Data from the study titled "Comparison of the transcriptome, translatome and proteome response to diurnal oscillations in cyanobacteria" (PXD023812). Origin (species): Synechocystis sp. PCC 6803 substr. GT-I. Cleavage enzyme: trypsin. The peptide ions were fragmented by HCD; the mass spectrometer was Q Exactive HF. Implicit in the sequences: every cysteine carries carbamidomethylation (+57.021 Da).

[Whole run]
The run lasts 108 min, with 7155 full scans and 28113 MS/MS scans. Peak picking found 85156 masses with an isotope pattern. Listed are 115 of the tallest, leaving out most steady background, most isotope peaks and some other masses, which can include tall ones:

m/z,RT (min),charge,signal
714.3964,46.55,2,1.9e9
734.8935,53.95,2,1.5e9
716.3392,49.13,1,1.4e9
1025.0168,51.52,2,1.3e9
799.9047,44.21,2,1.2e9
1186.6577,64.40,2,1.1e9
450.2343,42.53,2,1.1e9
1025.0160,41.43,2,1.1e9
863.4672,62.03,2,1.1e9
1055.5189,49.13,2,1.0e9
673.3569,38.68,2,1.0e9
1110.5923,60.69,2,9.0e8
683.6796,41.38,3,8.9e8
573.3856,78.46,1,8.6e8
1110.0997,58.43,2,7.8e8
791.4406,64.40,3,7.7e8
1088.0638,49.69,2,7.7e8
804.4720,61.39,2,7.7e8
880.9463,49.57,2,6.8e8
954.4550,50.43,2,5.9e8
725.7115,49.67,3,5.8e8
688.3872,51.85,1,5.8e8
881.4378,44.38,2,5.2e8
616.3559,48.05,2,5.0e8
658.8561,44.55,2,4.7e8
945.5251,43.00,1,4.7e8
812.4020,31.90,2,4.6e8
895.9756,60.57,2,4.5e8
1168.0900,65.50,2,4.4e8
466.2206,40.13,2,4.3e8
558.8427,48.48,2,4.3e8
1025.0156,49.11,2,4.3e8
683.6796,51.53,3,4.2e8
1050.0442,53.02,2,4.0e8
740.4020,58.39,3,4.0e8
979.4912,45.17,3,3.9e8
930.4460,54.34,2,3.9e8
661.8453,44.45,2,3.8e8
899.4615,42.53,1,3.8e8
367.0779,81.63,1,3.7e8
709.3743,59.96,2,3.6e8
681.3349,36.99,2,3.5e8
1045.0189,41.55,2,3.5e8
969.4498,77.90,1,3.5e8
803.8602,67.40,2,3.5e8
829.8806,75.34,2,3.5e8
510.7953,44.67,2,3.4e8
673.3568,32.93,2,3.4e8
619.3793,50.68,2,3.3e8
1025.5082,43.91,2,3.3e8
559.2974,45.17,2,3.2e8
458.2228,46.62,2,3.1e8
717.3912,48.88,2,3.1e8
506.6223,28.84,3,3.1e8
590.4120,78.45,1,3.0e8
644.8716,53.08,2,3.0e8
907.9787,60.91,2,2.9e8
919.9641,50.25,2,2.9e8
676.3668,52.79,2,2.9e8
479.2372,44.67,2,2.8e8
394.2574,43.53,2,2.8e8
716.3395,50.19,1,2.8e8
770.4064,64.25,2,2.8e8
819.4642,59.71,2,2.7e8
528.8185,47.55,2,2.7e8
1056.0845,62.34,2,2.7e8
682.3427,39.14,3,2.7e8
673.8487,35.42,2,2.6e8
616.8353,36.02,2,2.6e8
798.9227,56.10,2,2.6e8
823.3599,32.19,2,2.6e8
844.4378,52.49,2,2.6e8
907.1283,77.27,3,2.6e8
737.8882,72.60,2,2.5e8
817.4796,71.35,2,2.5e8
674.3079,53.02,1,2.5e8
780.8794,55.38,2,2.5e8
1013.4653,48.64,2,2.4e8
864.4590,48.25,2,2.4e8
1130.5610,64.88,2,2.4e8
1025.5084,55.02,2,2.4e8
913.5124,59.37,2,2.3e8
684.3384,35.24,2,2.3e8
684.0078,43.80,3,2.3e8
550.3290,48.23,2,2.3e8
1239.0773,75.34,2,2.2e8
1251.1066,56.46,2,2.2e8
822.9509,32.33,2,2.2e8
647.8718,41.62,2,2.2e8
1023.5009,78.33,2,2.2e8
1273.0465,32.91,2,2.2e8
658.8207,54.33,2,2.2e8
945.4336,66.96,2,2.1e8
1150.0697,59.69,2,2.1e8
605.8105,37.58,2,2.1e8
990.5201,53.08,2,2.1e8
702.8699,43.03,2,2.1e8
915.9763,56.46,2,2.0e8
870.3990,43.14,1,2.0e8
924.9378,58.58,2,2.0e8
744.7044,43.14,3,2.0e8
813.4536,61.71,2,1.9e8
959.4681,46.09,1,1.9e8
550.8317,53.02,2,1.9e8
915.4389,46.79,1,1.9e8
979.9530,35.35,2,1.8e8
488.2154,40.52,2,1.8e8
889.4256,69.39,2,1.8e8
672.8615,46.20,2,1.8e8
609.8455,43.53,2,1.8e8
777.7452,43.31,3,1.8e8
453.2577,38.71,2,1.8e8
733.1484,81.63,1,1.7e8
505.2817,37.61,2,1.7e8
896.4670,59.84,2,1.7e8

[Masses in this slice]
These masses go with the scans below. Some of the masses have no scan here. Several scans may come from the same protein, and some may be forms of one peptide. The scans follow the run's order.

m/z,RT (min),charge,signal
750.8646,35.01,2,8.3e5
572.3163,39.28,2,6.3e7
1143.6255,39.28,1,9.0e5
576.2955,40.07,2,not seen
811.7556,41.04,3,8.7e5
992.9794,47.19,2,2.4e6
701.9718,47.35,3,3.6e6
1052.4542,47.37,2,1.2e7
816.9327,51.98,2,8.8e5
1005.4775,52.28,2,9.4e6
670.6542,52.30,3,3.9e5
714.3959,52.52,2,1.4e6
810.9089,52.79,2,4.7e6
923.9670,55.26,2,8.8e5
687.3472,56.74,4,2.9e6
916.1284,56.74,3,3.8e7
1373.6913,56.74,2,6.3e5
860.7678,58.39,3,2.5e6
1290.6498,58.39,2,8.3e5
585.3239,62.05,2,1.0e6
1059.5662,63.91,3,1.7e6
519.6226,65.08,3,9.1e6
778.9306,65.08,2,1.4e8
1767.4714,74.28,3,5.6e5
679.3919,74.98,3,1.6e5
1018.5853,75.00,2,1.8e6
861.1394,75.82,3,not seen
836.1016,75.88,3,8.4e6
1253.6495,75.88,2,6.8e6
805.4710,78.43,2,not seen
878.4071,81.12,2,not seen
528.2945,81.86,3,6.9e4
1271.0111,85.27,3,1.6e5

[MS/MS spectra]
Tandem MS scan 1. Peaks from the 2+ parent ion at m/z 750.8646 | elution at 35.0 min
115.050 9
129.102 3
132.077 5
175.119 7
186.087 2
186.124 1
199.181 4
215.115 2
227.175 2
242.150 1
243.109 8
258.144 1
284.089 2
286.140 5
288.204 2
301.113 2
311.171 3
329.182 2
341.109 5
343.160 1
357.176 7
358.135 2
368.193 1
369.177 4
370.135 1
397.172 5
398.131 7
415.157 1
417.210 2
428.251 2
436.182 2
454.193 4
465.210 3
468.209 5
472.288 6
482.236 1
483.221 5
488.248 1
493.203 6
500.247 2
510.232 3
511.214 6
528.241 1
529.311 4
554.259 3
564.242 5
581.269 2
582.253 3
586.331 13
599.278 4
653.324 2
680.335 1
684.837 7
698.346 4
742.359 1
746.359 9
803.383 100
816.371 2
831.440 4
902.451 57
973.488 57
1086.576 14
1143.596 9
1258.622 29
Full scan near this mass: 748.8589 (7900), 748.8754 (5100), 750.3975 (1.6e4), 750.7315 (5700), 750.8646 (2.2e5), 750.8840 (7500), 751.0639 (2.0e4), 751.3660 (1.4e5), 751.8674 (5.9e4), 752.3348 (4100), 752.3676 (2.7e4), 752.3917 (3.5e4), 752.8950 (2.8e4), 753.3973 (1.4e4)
Putative peptide: GGQN[Deamidated]GLAVGCGGPSLR
Estimated probability: 0.99
Other possibilities: none
From: Metalloprotease slr0863 (slr0863, P73754)
Ions assigned: 115.050 [b2], 175.119 [y1], 186.087 [internal GQ], 215.115 [a3], 242.150 [internal GLA], 243.109 [b3], 286.140 [internal N[Deamidated]GL], 288.204 [y2], 301.113 [internal GQN[Deamidated]], 341.109 [b4-NH3], 357.176 [internal N[Deamidated]GLA], 358.135 [b4], 398.131 [b5-NH3], 415.157 [b5], 472.288 [y4], 500.247 [a6], 510.232 [b6-H2O], 511.214 [b6-NH3], 528.241 [b6], 529.311 [y5], 581.269 [b7-H2O], 582.253 [b7-NH3], 586.331 [y6], 599.278 [b7], 680.335 [b8-H2O], 684.837 [y14-H2O++], 698.346 [b8], 742.359 [precursor-NH3++], 746.359 [y7], 803.383 [y8], 902.451 [y9], 973.488 [y10], 1086.576 [y11], 1143.596 [y12], 1258.622 [y13]

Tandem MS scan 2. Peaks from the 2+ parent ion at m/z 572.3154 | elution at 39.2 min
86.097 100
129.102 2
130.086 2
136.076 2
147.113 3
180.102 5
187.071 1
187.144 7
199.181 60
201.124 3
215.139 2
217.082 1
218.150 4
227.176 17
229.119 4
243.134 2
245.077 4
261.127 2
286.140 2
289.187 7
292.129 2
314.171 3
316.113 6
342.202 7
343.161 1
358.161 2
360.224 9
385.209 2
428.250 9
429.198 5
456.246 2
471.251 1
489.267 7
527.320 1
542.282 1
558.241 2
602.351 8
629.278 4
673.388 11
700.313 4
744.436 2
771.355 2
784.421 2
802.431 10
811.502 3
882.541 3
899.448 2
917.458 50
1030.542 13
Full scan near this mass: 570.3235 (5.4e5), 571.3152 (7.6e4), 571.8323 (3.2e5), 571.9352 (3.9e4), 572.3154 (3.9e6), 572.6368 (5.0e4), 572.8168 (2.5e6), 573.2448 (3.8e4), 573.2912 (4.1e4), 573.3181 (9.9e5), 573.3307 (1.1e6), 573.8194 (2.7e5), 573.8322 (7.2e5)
Putative peptide: ILDEALEAAAK
Estimated probability: 0.99
Other possibilities: none
From: ATP-dependent Clp protease regulatory subunit (clpC, Q55662)
Ions assigned: 86.097 [imm(L/I)], 129.102 [y1-H2O], 130.086 [y1-NH3], 147.113 [y1], 199.181 [a2], 201.124 [y2-NH3], 215.139 [internal LE-CO], 217.082 [internal DE-CO], 218.150 [y2], 227.176 [b2], 229.119 [internal LD], 243.134 [internal LE], 245.077 [internal DE], 289.187 [y3], 314.171 [internal EAL], 316.113 [internal DEA], 342.202 [b3], 343.161 [internal EAAA], 358.161 [internal LDE], 360.224 [y4], 385.209 [internal ALEA], 429.198 [internal LDEA], 489.267 [y5], 542.282 [b5], 602.351 [y6], 673.388 [y7], 802.431 [y8], 899.448 [y9-H2O], 917.458 [y9], 1030.542 [y10]

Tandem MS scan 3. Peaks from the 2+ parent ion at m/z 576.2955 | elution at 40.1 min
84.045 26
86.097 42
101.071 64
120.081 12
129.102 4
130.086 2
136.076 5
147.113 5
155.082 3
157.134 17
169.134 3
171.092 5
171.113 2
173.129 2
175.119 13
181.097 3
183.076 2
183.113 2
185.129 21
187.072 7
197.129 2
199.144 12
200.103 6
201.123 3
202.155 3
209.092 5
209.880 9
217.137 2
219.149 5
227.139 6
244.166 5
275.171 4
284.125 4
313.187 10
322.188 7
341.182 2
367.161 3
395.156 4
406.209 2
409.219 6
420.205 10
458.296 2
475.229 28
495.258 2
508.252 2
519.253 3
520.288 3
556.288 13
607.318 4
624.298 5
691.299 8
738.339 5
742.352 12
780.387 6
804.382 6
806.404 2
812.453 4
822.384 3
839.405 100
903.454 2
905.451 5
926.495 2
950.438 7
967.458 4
Putative peptide: LAQPGEFSFR
Estimated probability: 0.99
Other possibilities: none
From: tRNA modification GTPase MnmE (mnmE, P73839)
Ions assigned: 84.045 [imm(E-H2O)], 86.097 [imm(L/I)], 101.071 [imm(Q)], 120.081 [imm(F)], 155.082 [internal PG], 157.134 [a2], 175.119 [y1], 185.129 [b2], 187.072 [internal GE], 200.103 [internal AQ], 284.125 [internal PGE], 313.187 [b3], 322.188 [y2], 409.219 [y3], 420.205 [y7++], 475.229 [y8-H2O++], 556.288 [y4], 742.352 [y6], 822.384 [y7-NH3], 839.405 [y7], 950.438 [y8-NH3], 967.458 [y8]

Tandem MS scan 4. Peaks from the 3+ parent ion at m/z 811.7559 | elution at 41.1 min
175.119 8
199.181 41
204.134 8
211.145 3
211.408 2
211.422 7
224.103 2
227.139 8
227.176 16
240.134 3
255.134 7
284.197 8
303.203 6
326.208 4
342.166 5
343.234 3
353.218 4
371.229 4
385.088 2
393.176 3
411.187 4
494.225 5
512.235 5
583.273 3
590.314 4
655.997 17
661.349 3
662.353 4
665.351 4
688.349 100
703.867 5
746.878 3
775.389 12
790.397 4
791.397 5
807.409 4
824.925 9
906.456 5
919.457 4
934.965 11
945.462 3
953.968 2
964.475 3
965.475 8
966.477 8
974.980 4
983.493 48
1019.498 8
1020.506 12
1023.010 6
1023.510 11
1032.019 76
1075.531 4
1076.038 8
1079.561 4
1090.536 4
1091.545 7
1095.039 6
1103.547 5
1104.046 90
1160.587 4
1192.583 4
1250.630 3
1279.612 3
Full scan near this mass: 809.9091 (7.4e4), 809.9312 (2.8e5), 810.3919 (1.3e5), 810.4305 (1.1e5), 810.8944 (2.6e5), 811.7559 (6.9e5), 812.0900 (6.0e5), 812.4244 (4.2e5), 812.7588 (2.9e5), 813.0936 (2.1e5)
Putative peptide: LIGSPPGYVGYNEGGQLTEAVRR
Estimated probability: 0.99
Other possibilities: none
From: ATP-dependent Clp protease regulatory subunit (clpC, Q55662)
Ions assigned: 175.119 [y1], 199.181 [a2], 227.176 [b2], 284.197 [b3], 343.234 [a4], 353.218 [b4-H2O], 371.229 [b4], 665.351 [y12++], 746.878 [y13++], 775.389 [y14++], 824.925 [y15++], 906.456 [y16++], 934.965 [y17++], 974.980 [y18-NH3++], 983.493 [y18++], 1023.010 [y19-H2O++], 1023.510 [y19-NH3++], 1032.019 [y19++], 1075.531 [y20++], 1076.038 [y20++ M+1], 1095.039 [y21-H2O++], 1104.046 [y21++], 1160.587 [y22++]

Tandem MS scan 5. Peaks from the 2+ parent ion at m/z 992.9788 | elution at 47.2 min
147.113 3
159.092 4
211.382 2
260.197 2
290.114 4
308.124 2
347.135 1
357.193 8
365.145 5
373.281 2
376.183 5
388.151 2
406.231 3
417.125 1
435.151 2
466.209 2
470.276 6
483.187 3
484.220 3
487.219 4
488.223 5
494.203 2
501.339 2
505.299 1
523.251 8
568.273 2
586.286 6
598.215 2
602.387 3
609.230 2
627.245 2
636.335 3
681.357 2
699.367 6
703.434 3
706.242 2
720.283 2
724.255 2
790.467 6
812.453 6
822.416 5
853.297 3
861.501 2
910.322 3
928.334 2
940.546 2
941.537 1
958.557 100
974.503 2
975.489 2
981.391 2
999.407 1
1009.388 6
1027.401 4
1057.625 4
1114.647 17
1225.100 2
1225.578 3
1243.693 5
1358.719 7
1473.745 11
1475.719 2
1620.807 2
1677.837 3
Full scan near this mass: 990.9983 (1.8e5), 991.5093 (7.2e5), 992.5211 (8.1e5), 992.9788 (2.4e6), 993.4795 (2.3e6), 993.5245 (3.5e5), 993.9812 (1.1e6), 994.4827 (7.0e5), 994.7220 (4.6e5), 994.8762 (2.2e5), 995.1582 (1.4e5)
Putative peptide: GSYGFDDEGVPASTTQLIK
Estimated probability: 0.99
Other possibilities: none
From: Metalloprotease slr0863 (slr0863, P73754)
Ions assigned: 147.113 [y1], 260.197 [y2], 290.114 [b3-H2O], 308.124 [b3], 347.135 [b4-H2O], 365.145 [b4], 373.281 [y3], 417.125 [internal DDEG], 435.151 [internal GFDD], 483.187 [internal YGFD], 494.203 [b5-H2O], 501.339 [y4], 586.286 [internal PASTTQ], 602.387 [y5], 609.230 [b6-H2O], 627.245 [b6], 703.434 [y6], 724.255 [b7-H2O], 790.467 [y7], 853.297 [b8-H2O], 861.501 [y8], 910.322 [b9-H2O], 928.334 [b9], 940.546 [y9-H2O], 941.537 [y9-NH3], 958.557 [y9], 999.407 [a10], 1009.388 [b10-H2O], 1027.401 [b10], 1057.625 [y10], 1114.647 [y11], 1243.693 [y12], 1358.719 [y13], 1473.745 [y14], 1620.807 [y15], 1677.837 [y16]

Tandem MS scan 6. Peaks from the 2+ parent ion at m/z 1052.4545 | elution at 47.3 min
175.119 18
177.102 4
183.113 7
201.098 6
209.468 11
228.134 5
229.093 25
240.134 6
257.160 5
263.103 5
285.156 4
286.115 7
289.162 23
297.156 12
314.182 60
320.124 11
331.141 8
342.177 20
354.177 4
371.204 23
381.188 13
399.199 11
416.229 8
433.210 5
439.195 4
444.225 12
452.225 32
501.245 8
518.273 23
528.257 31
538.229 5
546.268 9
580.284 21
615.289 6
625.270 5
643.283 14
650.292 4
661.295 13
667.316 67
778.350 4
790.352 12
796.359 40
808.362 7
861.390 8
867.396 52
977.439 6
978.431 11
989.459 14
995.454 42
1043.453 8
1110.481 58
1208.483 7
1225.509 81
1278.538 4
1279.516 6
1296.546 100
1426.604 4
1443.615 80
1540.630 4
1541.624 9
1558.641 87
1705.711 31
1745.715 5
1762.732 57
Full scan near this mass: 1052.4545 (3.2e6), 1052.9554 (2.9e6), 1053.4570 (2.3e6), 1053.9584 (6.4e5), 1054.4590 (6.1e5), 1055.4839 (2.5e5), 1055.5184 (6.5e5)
Putative peptide: GGGGLGFDFADDQAESQYNR
Estimated probability: 0.99
Other possibilities: none
From: ATP-dependent Clp protease regulatory subunit (clpC, Q55662)
Ions assigned: 175.119 [y1], 201.098 [a4], 228.134 [internal GGL], 229.093 [b4], 263.103 [internal FD], 285.156 [internal GGGL], 289.162 [y2], 314.182 [a5], 320.124 [internal GFD], 342.177 [b5], 371.204 [a6], 381.188 [b6-H2O], 399.199 [b6], 433.210 [internal LGFD], 452.225 [y3], 518.273 [a7], 528.257 [b7-H2O], 546.268 [b7], 580.284 [y4], 643.283 [b8-H2O], 650.292 [y5-NH3], 661.295 [b8], 667.316 [y5], 778.350 [y6-H2O], 790.352 [b9-H2O], 796.359 [y6], 808.362 [b9], 861.390 [b10-H2O], 867.396 [y7], 977.439 [y8-H2O], 978.431 [y8-NH3], 995.454 [y8], 1043.453 [precursor-H2O++], 1110.481 [y9], 1208.483 [y10-NH3], 1225.509 [y10], 1278.538 [y11-H2O], 1279.516 [y11-NH3], 1296.546 [y11], 1443.615 [y12], 1540.630 [y13-H2O], 1541.624 [y13-NH3], 1558.641 [y13], 1705.711 [y14], 1745.715 [y15-NH3], 1762.732 [y15]

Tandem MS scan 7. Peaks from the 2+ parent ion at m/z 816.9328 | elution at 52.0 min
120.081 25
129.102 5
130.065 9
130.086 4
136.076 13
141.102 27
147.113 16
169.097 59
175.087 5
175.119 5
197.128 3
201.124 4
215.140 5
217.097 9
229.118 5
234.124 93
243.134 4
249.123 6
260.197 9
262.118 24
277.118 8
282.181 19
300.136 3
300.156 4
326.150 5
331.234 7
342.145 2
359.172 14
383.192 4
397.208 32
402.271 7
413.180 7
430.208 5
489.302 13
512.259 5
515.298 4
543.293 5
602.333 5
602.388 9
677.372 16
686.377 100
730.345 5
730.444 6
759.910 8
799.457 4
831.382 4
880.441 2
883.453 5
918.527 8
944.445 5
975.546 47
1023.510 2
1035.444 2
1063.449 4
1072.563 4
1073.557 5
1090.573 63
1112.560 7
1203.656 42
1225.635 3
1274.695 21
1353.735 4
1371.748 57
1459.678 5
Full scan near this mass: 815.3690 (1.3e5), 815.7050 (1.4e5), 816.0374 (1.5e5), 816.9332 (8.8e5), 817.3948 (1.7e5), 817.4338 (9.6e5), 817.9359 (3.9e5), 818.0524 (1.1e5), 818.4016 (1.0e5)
Putative peptide: NFPALDGTSQLSAALK
Estimated probability: 0.99
Other possibilities: none
From: Deoxyribodipyrimidine photo-lyase (phrA, Q55081)
Ions assigned: 120.081 [imm(F)], 129.102 [y1-H2O], 130.086 [y1-NH3], 141.102 [internal PA-CO], 147.113 [y1], 169.097 [internal PA], 201.124 [internal LS], 229.118 [internal LD], 234.124 [a2], 260.197 [y2], 262.118 [b2], 282.181 [internal PAL], 300.156 [internal ALD], 331.234 [y3], 342.145 [b3-NH3], 359.172 [b3], 397.208 [internal PALD], 402.271 [y4], 413.180 [b4-NH3], 430.208 [b4], 489.302 [y5], 515.298 [a5], 543.293 [b5], 602.333 [y12++], 602.388 [y6], 677.372 [y14-H2O++], 686.377 [y14++], 730.444 [y7], 759.910 [y15++], 918.527 [y9], 975.546 [y10], 1072.563 [y11-H2O], 1073.557 [y11-H2O M+1], 1090.573 [y11], 1203.656 [y12], 1274.695 [y13], 1353.735 [y14-H2O], 1371.748 [y14]

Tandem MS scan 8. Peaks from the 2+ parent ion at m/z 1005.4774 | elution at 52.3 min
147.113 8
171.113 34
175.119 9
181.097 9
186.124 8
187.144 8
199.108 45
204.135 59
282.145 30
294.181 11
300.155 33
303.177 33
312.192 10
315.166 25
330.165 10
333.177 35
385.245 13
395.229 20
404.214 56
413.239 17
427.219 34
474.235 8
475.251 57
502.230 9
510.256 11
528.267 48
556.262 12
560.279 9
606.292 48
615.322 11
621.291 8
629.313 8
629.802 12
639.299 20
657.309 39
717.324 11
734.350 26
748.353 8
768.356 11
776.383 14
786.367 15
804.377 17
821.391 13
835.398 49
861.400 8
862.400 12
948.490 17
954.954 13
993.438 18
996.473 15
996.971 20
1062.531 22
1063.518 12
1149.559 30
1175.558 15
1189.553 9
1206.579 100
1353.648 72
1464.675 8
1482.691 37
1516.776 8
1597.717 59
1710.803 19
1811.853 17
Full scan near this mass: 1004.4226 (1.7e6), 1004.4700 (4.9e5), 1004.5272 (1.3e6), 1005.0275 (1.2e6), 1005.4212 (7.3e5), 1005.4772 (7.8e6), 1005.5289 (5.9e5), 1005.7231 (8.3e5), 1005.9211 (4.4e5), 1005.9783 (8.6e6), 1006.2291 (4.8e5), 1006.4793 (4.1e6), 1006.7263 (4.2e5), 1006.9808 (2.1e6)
Putative peptide: TPTLDEFGSNLTQMAAEGK
Estimated probability: 0.99
Other possibilities: none
From: ATP-dependent Clp protease regulatory subunit (clpC, Q55662)
Ions assigned: 147.113 [y1], 171.113 [a2], 181.097 [b2-H2O], 186.124 [y2-H2O], 199.108 [b2], 204.135 [y2], 282.145 [b3-H2O], 294.181 [internal PTL-H2O], 300.155 [b3], 312.192 [internal PTL], 315.166 [y3-H2O], 330.165 [internal TLD], 333.177 [y3], 385.245 [a4], 395.229 [b4-H2O], 404.214 [y4], 413.239 [b4], 427.219 [internal PTLD], 474.235 [internal LTQM], 475.251 [y5], 510.256 [b5-H2O], 528.267 [b5], 556.262 [internal PTLDE], 606.292 [y6], 629.313 [a6], 639.299 [b6-H2O], 657.309 [b6], 717.324 [y7-NH3], 734.350 [y7], 776.383 [a7], 786.367 [b7-H2O], 804.377 [b7], 835.398 [y8], 861.400 [b8], 948.490 [y9], 954.954 [y18++], 996.473 [precursor-H2O++], 996.971 [precursor-NH3++], 1062.531 [y10], 1149.559 [y11], 1175.558 [b11], 1189.553 [y12-NH3], 1206.579 [y12], 1353.648 [y13], 1464.675 [y14-H2O], 1482.691 [y14], 1597.717 [y15], 1710.803 [y16], 1811.853 [y17]

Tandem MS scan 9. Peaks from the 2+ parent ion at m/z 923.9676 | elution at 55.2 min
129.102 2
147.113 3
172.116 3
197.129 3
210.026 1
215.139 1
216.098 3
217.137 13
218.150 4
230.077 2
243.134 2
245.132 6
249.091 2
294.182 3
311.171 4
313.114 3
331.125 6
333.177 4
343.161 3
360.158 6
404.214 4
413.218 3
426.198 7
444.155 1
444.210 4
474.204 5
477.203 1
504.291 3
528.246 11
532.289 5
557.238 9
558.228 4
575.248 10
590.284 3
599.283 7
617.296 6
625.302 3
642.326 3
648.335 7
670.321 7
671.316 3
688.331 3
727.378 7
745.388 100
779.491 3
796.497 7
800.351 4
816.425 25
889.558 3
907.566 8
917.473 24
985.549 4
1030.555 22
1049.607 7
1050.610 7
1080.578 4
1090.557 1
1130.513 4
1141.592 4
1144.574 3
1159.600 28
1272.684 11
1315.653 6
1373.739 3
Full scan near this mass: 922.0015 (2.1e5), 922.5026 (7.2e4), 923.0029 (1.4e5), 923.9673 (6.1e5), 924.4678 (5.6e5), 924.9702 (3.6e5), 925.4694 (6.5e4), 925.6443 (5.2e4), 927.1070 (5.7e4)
Putative peptide: MLDNTIELTAPPFADAK
Estimated probability: 0.99
Other possibilities: none
From: Ribonucleoside-diphosphate reductase subunit alpha (nrdA, P74240)
Ions assigned: 129.102 [y1-H2O], 147.113 [y1], 197.129 [internal TI-H2O], 215.139 [internal TI], 216.098 [internal NT], 217.137 [a2], 218.150 [y2], 230.077 [internal DN], 243.134 [internal IE], 245.132 [b2], 313.114 [internal DNT-H2O], 331.125 [internal DNT], 333.177 [y3], 343.161 [internal LDN], 360.158 [b3], 404.214 [y4], 413.218 [internal APPF], 444.210 [internal LDNT], 474.204 [b4], 528.246 [internal PPFAD], 557.238 [b5-H2O], 558.228 [b5-NH3], 575.248 [b5], 599.283 [internal PPFADA], 648.335 [y6], 670.321 [b6-H2O], 688.331 [b6], 727.378 [y7-H2O], 745.388 [y7], 800.351 [b7-NH3], 816.425 [y8], 917.473 [y9], 1030.555 [y10], 1141.592 [y11-H2O], 1159.600 [y11], 1272.684 [y12], 1373.739 [y13]

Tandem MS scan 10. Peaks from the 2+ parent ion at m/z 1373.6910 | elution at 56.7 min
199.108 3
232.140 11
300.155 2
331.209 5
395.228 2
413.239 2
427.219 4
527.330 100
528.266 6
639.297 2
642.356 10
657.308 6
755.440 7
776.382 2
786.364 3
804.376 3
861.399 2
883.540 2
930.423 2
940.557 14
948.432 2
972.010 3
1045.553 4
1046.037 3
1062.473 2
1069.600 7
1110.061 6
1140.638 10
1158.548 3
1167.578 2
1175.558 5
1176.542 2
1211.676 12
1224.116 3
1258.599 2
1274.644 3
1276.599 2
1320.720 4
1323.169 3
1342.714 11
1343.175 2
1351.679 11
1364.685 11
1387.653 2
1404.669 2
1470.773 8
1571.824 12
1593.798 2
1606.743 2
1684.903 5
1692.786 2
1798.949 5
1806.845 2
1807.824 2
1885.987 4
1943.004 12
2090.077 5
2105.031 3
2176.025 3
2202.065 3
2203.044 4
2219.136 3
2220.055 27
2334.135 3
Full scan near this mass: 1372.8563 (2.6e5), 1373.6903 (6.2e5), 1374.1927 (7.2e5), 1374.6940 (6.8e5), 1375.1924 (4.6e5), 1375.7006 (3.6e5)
Against scan 8, the neutral mass is about 736.43 Da heavier. Recurring here: that scan's b2, b3, b4, b5, b6, b7, b8 and b11. Shifted by that mass: that scan's y1 to 883.540 (y8 here), y2 to 940.557 (y9 here), y3 to 1069.600 (y10 here), y4 to 1140.638 (y11 here), y5 to 1211.676 (y12 here).
Putative peptide: TPTLDEFGSNLTQMAAEGKLDPVVGR
Estimated probability: 0.99
Other possibilities: none
From: ATP-dependent Clp protease regulatory subunit (clpC, Q55662)
Ions assigned: 199.108 [b2], 232.140 [y2], 300.155 [b3], 331.209 [y3], 395.228 [b4-H2O], 413.239 [b4], 427.219 [internal PTLD], 527.330 [y5], 528.266 [b5], 639.297 [b6-H2O], 642.356 [y6], 657.308 [b6], 755.440 [y7], 776.382 [a7], 786.364 [b7-H2O], 804.376 [b7], 861.399 [b8], 883.540 [y8], 930.423 [b9-H2O], 940.557 [y9], 948.432 [b9], 972.010 [y19++], 1062.473 [b10], 1069.600 [y10], 1110.061 [y21++], 1140.638 [y11], 1167.578 [y22++], 1175.558 [b11], 1211.676 [y12], 1224.116 [y23++], 1258.599 [b12-H2O], 1274.644 [y24++], 1276.599 [b12], 1323.169 [y25++], 1342.714 [y13], 1364.685 [precursor-H2O++], 1404.669 [b13], 1470.773 [y14], 1571.824 [y15], 1606.743 [b15], 1684.903 [y16], 1798.949 [y17], 1885.987 [y18], 1943.004 [y19], 2090.077 [y20], 2105.031 [b20], 2203.044 [b21-NH3], 2220.055 [b21], 2334.135 [y22]

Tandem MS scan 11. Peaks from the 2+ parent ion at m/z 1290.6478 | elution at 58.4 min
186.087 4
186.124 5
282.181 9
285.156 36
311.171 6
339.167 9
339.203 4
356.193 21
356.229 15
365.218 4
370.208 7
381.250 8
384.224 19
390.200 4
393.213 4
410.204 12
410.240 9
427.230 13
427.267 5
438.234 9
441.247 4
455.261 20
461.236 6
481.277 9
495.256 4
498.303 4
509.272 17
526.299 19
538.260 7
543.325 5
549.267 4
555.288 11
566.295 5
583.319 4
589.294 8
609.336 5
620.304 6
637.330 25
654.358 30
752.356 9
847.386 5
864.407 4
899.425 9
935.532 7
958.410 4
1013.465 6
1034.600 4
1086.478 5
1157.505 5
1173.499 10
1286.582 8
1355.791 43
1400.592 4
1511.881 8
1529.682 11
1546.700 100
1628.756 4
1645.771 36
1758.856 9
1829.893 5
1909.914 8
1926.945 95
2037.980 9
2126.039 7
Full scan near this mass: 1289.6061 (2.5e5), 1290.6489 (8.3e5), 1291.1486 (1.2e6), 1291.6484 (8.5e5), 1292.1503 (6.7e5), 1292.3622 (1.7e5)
Putative peptide: VANVAAQPAIVPYLCNFYQANEK
Estimated probability: 0.99
Other possibilities: none
From: CRISPR type III-associated protein domain-containing protein (sll7087, Q6ZEB1)
Ions assigned: 186.087 [internal AN], 282.181 [internal PAI], 285.156 [b3], 356.193 [internal ANVA], 356.229 [a4], 370.208 [internal VAAQ], 381.250 [internal PAIV], 384.224 [b4], 390.200 [y3], 410.240 [internal QPAI], 427.267 [a5], 438.234 [b5-NH3], 455.261 [b5], 461.236 [y4], 498.303 [a6], 509.272 [b6-NH3], 526.299 [b6], 589.294 [y5], 637.330 [b7-NH3], 654.358 [b7], 752.356 [y6], 899.425 [y7], 935.532 [b10], 1013.465 [y8], 1034.600 [b11], 1173.499 [y9], 1286.582 [y10], 1529.682 [y12-NH3], 1546.700 [y12], 1628.756 [y13-NH3], 1645.771 [y13], 1758.856 [y14], 1829.893 [y15], 1909.914 [y16-NH3], 1926.945 [y16], 2037.980 [y17-NH3], 2126.039 [y18]

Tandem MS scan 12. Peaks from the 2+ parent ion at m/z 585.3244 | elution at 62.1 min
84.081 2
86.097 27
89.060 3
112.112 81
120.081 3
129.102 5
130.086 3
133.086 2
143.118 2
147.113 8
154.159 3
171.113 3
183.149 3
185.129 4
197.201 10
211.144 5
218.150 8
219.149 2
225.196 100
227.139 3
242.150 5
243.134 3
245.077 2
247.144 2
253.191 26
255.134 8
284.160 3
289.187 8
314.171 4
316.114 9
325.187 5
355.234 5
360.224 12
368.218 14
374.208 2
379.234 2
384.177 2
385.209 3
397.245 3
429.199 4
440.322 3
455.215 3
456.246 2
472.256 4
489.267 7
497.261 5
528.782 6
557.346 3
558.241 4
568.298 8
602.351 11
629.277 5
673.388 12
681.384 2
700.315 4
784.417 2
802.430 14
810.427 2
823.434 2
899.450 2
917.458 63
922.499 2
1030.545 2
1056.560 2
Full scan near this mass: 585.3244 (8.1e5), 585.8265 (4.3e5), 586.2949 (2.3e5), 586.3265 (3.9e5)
Against scan 2, the neutral mass is about 26.02 Da heavier. Shared peaks include scan 2's y3, y4, y5, y6, y7, y8, y9 and y10. Shifted by that mass: that scan's b2 to 253.191, b3 to 368.218, b5 to 568.298.
Putative peptide: [Delta:H(2)C(2)]-ILDEALEAAAK
Estimated probability: 0.70
Other possibilities: none
From: ATP-dependent Clp protease regulatory subunit (clpC, Q55662), if the peptide is right
Ions assigned: 84.081 [imm(K-NH3)], 86.097 [imm(L/I)], 112.112 [a1], 129.102 [y1-H2O], 130.086 [y1-NH3], 147.113 [y1], 185.129 [internal AL], 218.150 [y2], 225.196 [a2], 243.134 [internal LE], 245.077 [internal DE], 253.191 [b2], 289.187 [y3], 314.171 [internal EAL], 316.114 [internal DEA], 360.224 [y4], 368.218 [b3], 385.209 [internal ALEA], 429.199 [internal LDEA], 489.267 [y5], 497.261 [b4], 568.298 [b5], 602.351 [y6], 673.388 [y7], 681.384 [b6], 784.417 [y8-H2O], 802.430 [y8], 810.427 [b7], 899.450 [y9-H2O], 917.458 [y9], 1030.545 [y10]

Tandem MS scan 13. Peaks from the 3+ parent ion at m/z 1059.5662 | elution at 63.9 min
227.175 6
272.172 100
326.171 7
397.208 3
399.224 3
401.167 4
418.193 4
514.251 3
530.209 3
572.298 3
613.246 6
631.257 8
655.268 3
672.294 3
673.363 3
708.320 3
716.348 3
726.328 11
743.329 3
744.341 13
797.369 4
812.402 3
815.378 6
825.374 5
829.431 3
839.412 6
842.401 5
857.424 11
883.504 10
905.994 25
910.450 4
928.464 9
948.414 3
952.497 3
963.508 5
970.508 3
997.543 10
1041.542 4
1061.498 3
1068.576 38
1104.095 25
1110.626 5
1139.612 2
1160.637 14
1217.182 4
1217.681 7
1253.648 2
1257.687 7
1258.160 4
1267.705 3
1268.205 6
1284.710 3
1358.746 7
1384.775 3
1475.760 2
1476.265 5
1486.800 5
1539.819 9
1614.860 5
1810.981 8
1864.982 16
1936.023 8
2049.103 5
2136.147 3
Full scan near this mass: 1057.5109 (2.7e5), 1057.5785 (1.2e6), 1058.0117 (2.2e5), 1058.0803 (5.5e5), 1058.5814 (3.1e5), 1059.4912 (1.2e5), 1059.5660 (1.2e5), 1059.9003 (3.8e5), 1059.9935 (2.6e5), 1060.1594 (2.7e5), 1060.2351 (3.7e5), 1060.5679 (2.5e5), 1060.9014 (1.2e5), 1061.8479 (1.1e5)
Putative peptide: LIGDDETLLAPIDPVQQTFINPLTGKDPR
Estimated probability: 0.99
Other possibilities: none
From: Metalloprotease slr0863 (slr0863, P73754)
Ions assigned: 227.175 [b2], 272.172 [y2], 326.171 [internal PID], 397.208 [internal APID], 399.224 [b4], 401.167 [internal IGDD], 514.251 [b5], 673.363 [y6], 716.348 [a7], 726.328 [b7-H2O], 744.341 [b7], 829.431 [a8], 839.412 [b8-H2O], 857.424 [b8], 883.504 [y8], 905.994 [y16++], 952.497 [b9-H2O], 963.508 [y17++], 970.508 [b9], 997.543 [y9], 1041.542 [b10], 1068.576 [y19++], 1104.095 [y20++], 1110.626 [y10], 1160.637 [y21++], 1217.182 [y22++], 1217.681 [y22++ M+1], 1257.687 [y11], 1267.705 [y23++], 1268.205 [y23++ M+1], 1358.746 [y12], 1475.760 [y27++], 1476.265 [y27++ M+1], 1486.800 [y13], 1614.860 [y14], 1810.981 [y16], 2136.147 [y19]

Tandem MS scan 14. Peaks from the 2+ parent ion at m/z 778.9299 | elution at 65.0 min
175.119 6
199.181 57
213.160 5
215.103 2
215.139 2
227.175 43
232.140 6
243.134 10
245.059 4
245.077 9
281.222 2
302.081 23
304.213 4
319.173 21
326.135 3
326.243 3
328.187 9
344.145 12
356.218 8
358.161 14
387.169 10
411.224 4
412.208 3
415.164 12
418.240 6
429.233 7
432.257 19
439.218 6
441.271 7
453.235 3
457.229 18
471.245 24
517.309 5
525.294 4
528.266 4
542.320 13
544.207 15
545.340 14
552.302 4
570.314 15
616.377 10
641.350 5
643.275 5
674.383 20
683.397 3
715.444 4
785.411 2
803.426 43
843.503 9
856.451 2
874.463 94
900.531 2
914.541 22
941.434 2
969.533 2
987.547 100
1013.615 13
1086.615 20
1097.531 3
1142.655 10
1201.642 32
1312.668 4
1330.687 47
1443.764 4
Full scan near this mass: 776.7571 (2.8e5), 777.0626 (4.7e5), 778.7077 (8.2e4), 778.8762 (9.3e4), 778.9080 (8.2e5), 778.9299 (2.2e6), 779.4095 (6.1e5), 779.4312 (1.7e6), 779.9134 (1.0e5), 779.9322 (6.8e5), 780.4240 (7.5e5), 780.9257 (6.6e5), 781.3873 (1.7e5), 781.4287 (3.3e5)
Putative peptide: LLEDVLAEEILSGR
Estimated probability: 0.99
Other possibilities: none
From: ATP-dependent Clp protease regulatory subunit (clpC, Q55662)
Ions assigned: 175.119 [y1], 199.181 [a2], 213.160 [internal VL], 215.103 [internal DV], 215.139 [internal LE-CO], 227.175 [b2], 232.140 [y2], 243.134 [internal LE], 245.077 [internal ED], 319.173 [y3], 326.135 [internal EDV-H2O], 328.187 [internal DVL], 344.145 [internal EDV], 356.218 [b3], 358.161 [internal LED], 432.257 [y4], 453.235 [b4-H2O], 457.229 [internal LEDV], 471.245 [b4], 542.320 [a5], 545.340 [y5], 552.302 [b5-H2O], 570.314 [b5], 674.383 [y6], 683.397 [b6], 785.411 [y7-H2O], 803.426 [y7], 856.451 [y8-H2O], 874.463 [y8], 969.533 [y9-H2O], 987.547 [y9], 1086.615 [y10], 1201.642 [y11], 1312.668 [y12-H2O], 1330.687 [y12], 1443.764 [y13]

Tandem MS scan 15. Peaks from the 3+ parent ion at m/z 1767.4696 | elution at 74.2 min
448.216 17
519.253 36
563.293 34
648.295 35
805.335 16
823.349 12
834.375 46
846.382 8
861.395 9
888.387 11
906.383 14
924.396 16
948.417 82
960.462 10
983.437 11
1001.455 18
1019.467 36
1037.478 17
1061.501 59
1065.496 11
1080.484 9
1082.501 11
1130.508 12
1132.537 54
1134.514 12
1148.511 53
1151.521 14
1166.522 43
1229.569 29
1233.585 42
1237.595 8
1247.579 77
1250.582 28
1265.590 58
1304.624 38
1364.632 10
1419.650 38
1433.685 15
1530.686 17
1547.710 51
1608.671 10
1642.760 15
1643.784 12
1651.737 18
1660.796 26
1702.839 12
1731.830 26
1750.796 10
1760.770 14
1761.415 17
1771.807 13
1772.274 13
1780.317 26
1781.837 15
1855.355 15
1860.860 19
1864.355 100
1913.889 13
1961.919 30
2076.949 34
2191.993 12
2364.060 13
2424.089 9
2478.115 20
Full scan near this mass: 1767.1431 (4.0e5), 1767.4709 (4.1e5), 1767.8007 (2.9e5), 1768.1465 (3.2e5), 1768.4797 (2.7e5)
Putative peptide: no reliable match

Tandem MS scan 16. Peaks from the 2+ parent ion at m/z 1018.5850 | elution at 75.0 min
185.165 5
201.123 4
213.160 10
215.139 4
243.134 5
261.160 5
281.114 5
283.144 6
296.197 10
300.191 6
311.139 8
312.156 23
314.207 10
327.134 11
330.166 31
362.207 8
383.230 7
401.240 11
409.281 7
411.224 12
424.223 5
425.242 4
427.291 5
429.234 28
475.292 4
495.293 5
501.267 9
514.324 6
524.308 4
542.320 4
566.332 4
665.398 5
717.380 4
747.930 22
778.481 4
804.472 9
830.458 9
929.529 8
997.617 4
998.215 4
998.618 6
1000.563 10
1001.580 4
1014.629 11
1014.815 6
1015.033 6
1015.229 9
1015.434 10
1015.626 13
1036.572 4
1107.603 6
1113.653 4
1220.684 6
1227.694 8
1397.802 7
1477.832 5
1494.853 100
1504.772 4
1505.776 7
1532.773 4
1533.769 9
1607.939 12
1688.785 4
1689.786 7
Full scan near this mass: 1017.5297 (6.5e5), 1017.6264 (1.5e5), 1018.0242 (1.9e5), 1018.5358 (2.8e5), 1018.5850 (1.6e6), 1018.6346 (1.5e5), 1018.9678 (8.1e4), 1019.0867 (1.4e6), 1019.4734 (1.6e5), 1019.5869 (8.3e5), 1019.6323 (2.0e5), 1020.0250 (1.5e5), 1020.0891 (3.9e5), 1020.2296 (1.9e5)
Putative peptide: ESLVLPGLNLAVLEEALQK
Estimated probability: 0.99
Other possibilities: none
From: Sll1222 protein (sll1222, P74023)
Ions assigned: 185.165 [internal LV-CO], 201.123 [internal SL], 213.160 [internal LV], 215.139 [internal LE-CO], 243.134 [internal LE], 300.191 [internal SLV], 312.156 [b3-H2O], 330.166 [b3], 401.240 [a4], 411.224 [b4-H2O], 429.234 [b4], 495.293 [internal PGLNL], 514.324 [a5], 524.308 [b5-H2O], 542.320 [b5], 566.332 [internal PGLNLA], 717.380 [y6], 747.930 [y14++], 804.472 [y15++], 830.458 [y7], 929.529 [y8], 1000.563 [y9], 1113.653 [y10], 1227.694 [y11], 1397.802 [y13], 1477.832 [y14-NH3], 1494.853 [y14], 1607.939 [y15]

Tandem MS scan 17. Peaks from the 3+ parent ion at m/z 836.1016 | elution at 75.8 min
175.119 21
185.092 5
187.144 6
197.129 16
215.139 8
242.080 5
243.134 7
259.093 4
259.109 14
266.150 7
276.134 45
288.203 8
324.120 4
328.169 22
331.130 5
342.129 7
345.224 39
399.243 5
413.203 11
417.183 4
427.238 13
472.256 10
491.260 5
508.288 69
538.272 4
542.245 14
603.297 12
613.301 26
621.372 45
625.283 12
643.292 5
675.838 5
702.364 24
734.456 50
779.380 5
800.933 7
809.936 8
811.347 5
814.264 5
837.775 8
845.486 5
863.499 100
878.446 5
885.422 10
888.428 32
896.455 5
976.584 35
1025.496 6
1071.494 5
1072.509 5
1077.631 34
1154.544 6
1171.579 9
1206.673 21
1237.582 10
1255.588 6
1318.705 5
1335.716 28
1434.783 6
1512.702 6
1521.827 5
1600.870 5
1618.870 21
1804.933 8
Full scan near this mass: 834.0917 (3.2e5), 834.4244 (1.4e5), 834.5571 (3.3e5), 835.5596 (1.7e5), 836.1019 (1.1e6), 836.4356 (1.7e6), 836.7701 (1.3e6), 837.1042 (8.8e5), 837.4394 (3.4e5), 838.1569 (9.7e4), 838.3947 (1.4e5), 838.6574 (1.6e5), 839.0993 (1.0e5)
Putative peptide: FQPVMVGEPSVEETIEILYGLR
Estimated probability: 0.99
Other possibilities: none
From: ATP-dependent Clp protease regulatory subunit (clpC, Q55662)
Ions assigned: 175.119 [y1], 185.092 [internal PS], 187.144 [internal TI-CO], 197.129 [internal PV], 215.139 [internal TI], 243.134 [internal IE], 259.093 [internal EE], 259.109 [b2-NH3], 276.134 [b2], 288.203 [y2], 328.169 [internal PVM], 345.224 [y3], 413.203 [internal EPSV], 417.183 [internal MVGE], 427.238 [internal PVMV], 472.256 [b4], 491.260 [y4-NH3], 508.288 [y4], 542.245 [internal PSVEE], 603.297 [b5], 613.301 [internal PVMVGE], 621.372 [y5], 643.292 [internal PSVEET], 702.364 [b6], 734.456 [y6], 800.933 [y14-H2O++], 809.936 [y14++], 845.486 [y7-H2O], 863.499 [y7], 888.428 [b8], 976.584 [y8], 1072.509 [b10], 1077.631 [y9], 1171.579 [b11], 1206.673 [y10], 1335.716 [y11], 1434.783 [y12], 1512.702 [b14-H2O], 1521.827 [y13], 1600.870 [y14-H2O], 1618.870 [y14], 1804.933 [y16]

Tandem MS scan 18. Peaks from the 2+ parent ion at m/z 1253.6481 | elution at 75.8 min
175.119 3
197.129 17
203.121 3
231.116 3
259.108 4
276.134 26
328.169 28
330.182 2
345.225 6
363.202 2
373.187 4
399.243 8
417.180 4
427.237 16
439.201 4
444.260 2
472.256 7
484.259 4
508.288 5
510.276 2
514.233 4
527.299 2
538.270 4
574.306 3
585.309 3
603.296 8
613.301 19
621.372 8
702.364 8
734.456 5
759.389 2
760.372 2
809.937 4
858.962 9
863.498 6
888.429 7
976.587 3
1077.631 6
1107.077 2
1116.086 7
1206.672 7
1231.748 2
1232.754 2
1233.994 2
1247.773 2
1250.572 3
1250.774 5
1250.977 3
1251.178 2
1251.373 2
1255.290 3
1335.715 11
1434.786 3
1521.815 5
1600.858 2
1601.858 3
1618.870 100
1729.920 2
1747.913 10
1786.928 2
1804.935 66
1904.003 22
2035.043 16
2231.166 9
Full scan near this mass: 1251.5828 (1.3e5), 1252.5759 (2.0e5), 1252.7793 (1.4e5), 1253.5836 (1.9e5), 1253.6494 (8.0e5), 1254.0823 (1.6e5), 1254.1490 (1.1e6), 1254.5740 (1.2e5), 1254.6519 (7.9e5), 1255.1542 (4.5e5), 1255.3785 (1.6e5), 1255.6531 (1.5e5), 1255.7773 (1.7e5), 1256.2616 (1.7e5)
The same neutral mass as scan 17, in a different charge state and at about the same time. Recurring here: that scan's y9, y10, y11, y12, y13, y14, y14++ and y16.
Putative peptide: FQPVMVGEPSVEETIEILYGLR
Estimated probability: 0.99
Other possibilities: none
From: ATP-dependent Clp protease regulatory subunit (clpC, Q55662)
Ions assigned: 175.119 [y1], 197.129 [internal PV], 203.121 [internal VM-CO], 231.116 [internal VM], 259.108 [b2-NH3], 276.134 [b2], 328.169 [internal PVM], 330.182 [internal VMV], 345.225 [y3], 373.187 [b3], 417.180 [internal MVGE], 427.237 [internal PVMV], 444.260 [a4], 472.256 [b4], 484.259 [internal PVMVG], 508.288 [y4], 603.296 [b5], 613.301 [internal PVMVGE], 621.372 [y5], 702.364 [b6], 734.456 [y6], 759.389 [b7], 809.937 [y14++], 863.498 [y7], 888.429 [b8], 976.587 [y8], 1077.631 [y9], 1107.077 [y20-H2O++], 1116.086 [y20++], 1206.672 [y10], 1335.715 [y11], 1434.786 [y12], 1521.815 [y13], 1600.858 [y14-H2O], 1601.858 [y14-H2O M+1], 1618.870 [y14], 1747.913 [y15], 1786.928 [y16-H2O], 1804.935 [y16], 1904.003 [y17], 2035.043 [y18], 2231.166 [y20]

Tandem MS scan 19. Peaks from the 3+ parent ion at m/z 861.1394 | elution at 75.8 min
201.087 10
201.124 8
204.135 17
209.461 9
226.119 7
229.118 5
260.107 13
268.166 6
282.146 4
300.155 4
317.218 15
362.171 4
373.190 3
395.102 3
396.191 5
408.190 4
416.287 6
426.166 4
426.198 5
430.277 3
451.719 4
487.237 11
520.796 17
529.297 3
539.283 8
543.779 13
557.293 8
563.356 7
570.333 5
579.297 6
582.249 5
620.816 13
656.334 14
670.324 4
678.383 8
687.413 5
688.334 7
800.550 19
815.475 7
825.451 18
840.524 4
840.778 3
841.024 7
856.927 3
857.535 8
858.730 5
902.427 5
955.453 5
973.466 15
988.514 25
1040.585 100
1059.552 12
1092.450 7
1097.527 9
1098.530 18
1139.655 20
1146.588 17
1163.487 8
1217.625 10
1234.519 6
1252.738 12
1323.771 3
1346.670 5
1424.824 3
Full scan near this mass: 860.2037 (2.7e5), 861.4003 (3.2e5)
Putative peptide: MQLEDTIAAIATAIVPQQGSIGVVR
Estimated probability: 0.99
Other possibilities: none
From: tRNA modification GTPase MnmE (mnmE, P73839)
Ions assigned: 260.107 [b2], 373.190 [b3], 430.277 [y4], 520.796 [y10++], 570.333 [y11++], 687.413 [y7], 815.475 [y8], 902.427 [b8], 955.453 [b9-H2O], 973.466 [b9], 1040.585 [y10], 1139.655 [y11], 1252.738 [y12], 1323.771 [y13], 1424.824 [y14]
Probably mixed in: EVASGLMSSDDAAEASAYFDFVIGK [z=3] - 204.135 [y2], 229.118 [b2], 300.155 [b3], 317.218 [y3], 416.287 [y4], 557.293 [b6], 563.356 [y5], 678.383 [y6], 688.334 [b7], 825.451 [y7], 988.514 [y8], 1059.552 [y9], 1092.450 [b11], 1146.588 [y10], 1163.487 [b12], 1217.625 [y11], 1234.519 [b13], 1346.670 [y12]

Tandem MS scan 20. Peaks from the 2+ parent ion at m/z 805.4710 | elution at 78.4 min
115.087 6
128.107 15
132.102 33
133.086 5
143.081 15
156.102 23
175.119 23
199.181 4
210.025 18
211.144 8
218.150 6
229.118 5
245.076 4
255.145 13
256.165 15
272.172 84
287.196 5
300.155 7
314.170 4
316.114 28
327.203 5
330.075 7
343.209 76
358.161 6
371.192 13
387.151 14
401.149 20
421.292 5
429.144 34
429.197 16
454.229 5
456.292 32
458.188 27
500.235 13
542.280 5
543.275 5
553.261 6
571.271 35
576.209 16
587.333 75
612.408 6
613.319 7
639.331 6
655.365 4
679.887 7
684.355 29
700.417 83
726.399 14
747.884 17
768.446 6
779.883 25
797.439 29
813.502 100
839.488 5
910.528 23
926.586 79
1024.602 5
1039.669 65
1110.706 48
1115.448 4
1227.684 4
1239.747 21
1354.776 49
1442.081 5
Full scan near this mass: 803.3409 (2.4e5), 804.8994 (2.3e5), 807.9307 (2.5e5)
Putative peptide: AAIDEALLLLMLAPR
Estimated probability: 0.99
Other possibilities: none
From: tRNA modification GTPase MnmE (mnmE, P73839)
Ions assigned: 115.087 [a2], 143.081 [b2], 175.119 [y1], 229.118 [internal ID], 245.076 [internal DE], 255.145 [y2-NH3], 256.165 [b3], 272.172 [y2], 300.155 [internal AID], 314.170 [internal EAL], 316.114 [internal DEA], 343.209 [y3], 358.161 [internal IDE], 371.192 [b4], 429.197 [internal AIDE], 456.292 [y4], 500.235 [b5], 543.275 [a6], 553.261 [b6-H2O], 571.271 [b6], 587.333 [y5], 684.355 [b7], 700.417 [y6], 797.439 [b8], 813.502 [y7], 910.528 [b9], 926.586 [y8], 1039.669 [y9], 1110.706 [y10], 1239.747 [y11], 1354.776 [y12]

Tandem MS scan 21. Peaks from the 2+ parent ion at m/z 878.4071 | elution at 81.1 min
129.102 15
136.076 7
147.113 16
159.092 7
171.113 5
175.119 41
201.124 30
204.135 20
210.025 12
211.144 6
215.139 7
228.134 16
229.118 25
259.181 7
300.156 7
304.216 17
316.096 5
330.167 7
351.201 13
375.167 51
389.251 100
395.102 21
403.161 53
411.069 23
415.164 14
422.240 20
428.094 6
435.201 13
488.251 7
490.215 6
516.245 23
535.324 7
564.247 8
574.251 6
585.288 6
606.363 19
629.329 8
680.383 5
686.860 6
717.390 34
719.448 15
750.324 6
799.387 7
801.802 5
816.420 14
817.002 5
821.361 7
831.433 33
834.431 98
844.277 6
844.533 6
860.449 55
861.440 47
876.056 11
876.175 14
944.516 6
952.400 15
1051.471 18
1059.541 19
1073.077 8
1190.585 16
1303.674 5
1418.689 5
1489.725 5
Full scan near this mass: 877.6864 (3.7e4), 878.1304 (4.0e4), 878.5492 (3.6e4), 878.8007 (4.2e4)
Putative peptide: DIFDTLVMAWEAGCK
Estimated probability: 0.90
Other possibilities: none
From: Ribonucleoside-diphosphate reductase subunit alpha (nrdA, P74240)
Ions assigned: 129.102 [y1-H2O], 147.113 [y1], 159.092 [imm(W)], 201.124 [a2], 229.118 [b2], 435.201 [y4], 564.247 [y5], 574.251 [b5-H2O], 750.324 [y6], 821.361 [y7], 952.400 [y8], 1051.471 [y9]

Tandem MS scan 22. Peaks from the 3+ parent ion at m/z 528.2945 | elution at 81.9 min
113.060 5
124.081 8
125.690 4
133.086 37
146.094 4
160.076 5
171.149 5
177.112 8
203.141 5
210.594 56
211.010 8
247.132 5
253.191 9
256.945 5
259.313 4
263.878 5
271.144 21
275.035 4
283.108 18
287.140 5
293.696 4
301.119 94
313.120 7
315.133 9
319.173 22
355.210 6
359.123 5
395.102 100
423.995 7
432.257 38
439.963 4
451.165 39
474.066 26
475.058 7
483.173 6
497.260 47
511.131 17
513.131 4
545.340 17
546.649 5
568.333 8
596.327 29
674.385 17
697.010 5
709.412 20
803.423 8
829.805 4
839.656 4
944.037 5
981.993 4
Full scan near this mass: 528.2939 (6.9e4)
Relative to scan 14, the neutral mass is about 26.02 Da heavier. The peaks in common include scan 14's y3, y4, y5, y6 and y7. Shifted by that mass: scan 14's b2 to 253.191, b4 to 497.260, b5 to 596.327, b6 to 709.412.
Putative peptide: [Delta:H(2)C(2)]-LLEDVLAEEILSGR
Estimated probability: 0.85
Other possibilities: none
From: ATP-dependent Clp protease regulatory subunit (clpC, Q55662)
Ions assigned: 253.191 [b2], 319.173 [y3], 432.257 [y4], 497.260 [b4], 545.340 [y5], 568.333 [a5], 596.327 [b5], 674.385 [y6], 709.412 [b6], 803.423 [y7]

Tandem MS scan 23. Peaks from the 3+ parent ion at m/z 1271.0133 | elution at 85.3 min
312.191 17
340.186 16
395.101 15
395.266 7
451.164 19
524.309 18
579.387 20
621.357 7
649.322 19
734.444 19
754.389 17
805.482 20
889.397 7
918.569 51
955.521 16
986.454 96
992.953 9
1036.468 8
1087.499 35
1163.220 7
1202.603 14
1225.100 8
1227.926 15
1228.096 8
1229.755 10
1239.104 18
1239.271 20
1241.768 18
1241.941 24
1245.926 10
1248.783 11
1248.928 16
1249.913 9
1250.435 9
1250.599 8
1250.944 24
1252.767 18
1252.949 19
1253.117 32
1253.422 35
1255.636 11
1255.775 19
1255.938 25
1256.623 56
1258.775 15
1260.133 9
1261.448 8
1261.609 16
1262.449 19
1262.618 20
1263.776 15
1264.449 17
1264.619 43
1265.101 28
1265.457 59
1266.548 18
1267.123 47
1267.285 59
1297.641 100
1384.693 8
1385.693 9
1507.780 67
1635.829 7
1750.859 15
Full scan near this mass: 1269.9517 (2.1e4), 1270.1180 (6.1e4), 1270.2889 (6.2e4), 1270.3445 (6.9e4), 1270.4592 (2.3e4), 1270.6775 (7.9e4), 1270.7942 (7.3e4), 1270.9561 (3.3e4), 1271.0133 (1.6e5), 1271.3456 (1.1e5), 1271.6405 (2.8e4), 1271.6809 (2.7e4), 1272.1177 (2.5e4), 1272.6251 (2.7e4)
Putative peptide: LAPLEPLAIPQLADLGFIWDQPLPLTPGEEAAEQR selected as M+2
Estimated probability: 0.90
Other possibilities: none
From: Deoxyribodipyrimidine photo-lyase (phrA, Q55081)
Ions assigned: 312.191 [internal PLT], 340.186 [internal PLE], 395.266 [b4], 524.309 [b5], 621.357 [b6], 649.322 [y12++], 734.444 [b7], 754.389 [y14++], 805.482 [b8], 889.397 [y8], 918.569 [b9], 986.454 [y9], 1087.499 [y10], 1297.641 [y12], 1507.780 [y14], 1635.829 [y15], 1750.859 [y16]

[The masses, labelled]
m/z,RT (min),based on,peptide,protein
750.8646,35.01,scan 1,GGQN[Deamidated]GLAVGCGGPSLR,slr0863
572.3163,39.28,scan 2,ILDEALEAAAK,clpC
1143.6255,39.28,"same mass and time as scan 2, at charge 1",ILDEALEAAAK,clpC
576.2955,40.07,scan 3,LAQPGEFSFR,mnmE
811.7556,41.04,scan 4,LIGSPPGYVGYNEGGQLTEAVRR,clpC
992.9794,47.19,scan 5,GSYGFDDEGVPASTTQLIK,slr0863
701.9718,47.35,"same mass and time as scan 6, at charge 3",GGGGLGFDFADDQAESQYNR,clpC
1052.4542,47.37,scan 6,GGGGLGFDFADDQAESQYNR,clpC
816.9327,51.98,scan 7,NFPALDGTSQLSAALK,phrA
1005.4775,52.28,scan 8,TPTLDEFGSNLTQMAAEGK,clpC
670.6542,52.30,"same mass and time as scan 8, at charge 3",TPTLDEFGSNLTQMAAEGK,clpC
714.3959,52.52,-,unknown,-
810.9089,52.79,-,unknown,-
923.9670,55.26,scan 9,MLDNTIELTAPPFADAK,nrdA
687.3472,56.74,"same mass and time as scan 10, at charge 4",TPTLDEFGSNLTQMAAEGKLDPVVGR,clpC
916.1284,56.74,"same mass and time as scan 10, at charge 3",TPTLDEFGSNLTQMAAEGKLDPVVGR,clpC
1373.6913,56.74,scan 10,TPTLDEFGSNLTQMAAEGKLDPVVGR,clpC
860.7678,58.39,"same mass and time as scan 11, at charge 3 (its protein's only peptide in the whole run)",VANVAAQPAIVPYLCNFYQANEK,CRISPR type III-associated protein domain-containing protein (Q6ZEB1) (rests on one peptide)
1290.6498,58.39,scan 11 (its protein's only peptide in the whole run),VANVAAQPAIVPYLCNFYQANEK,CRISPR type III-associated protein domain-containing protein (Q6ZEB1) (rests on one peptide)
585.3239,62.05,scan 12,[Delta:H(2)C(2)]-ILDEALEAAAK (uncertain),"clpC, if the peptide is right"
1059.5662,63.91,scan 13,LIGDDETLLAPIDPVQQTFINPLTGKDPR,slr0863
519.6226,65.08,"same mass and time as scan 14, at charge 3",LLEDVLAEEILSGR,clpC
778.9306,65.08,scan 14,LLEDVLAEEILSGR,clpC
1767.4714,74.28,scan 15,unknown,-
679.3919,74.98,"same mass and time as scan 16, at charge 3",ESLVLPGLNLAVLEEALQK,Sll1222 protein (P74023)
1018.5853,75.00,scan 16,ESLVLPGLNLAVLEEALQK,Sll1222 protein (P74023)
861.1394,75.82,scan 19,MQLEDTIAAIATAIVPQQGSIGVVR,mnmE
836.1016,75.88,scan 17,FQPVMVGEPSVEETIEILYGLR,clpC
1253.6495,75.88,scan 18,FQPVMVGEPSVEETIEILYGLR,clpC
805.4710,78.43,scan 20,AAIDEALLLLMLAPR,mnmE
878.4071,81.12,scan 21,DIFDTLVMAWEAGCK,nrdA
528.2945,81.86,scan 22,[Delta:H(2)C(2)]-LLEDVLAEEILSGR,clpC
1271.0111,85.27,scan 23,LAPLEPLAIPQLADLGFIWDQPLPLTPGEEAAEQR selected as M+2,phrA

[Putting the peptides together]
- Scans 1, 5 and 13: 3 peptides of Metalloprotease slr0863 (slr0863, P73754). These scans cover residues 88-116, 290-308 and 437-452 of its 463 residues.
- Scans 2, 4, 6, 8, 10, 14, 17, 18 and 22: 7 peptides of ATP-dependent Clp protease regulatory subunit (clpC, Q55662). These scans cover residues 160-185, 334-355, 366-376, 586-608, 668-687 and 775-788 of its 821 residues. Scan 12 may belong here too.
- Scans 3, 19 and 20: 3 peptides of tRNA modification GTPase MnmE (mnmE, P73839). These scans cover residues 1-25, 64-78 and 111-120 of its 456 residues.
- Scans 7 and 23: 2 peptides of Deoxyribodipyrimidine photo-lyase (phrA, Q55081). These scans cover residues 196-230 and 247-262 of its 488 residues.
- Scans 9 and 21: 2 peptides of Ribonucleoside-diphosphate reductase subunit alpha (nrdA, P74240). These scans cover residues 503-519 and 728-742 of its 767 residues.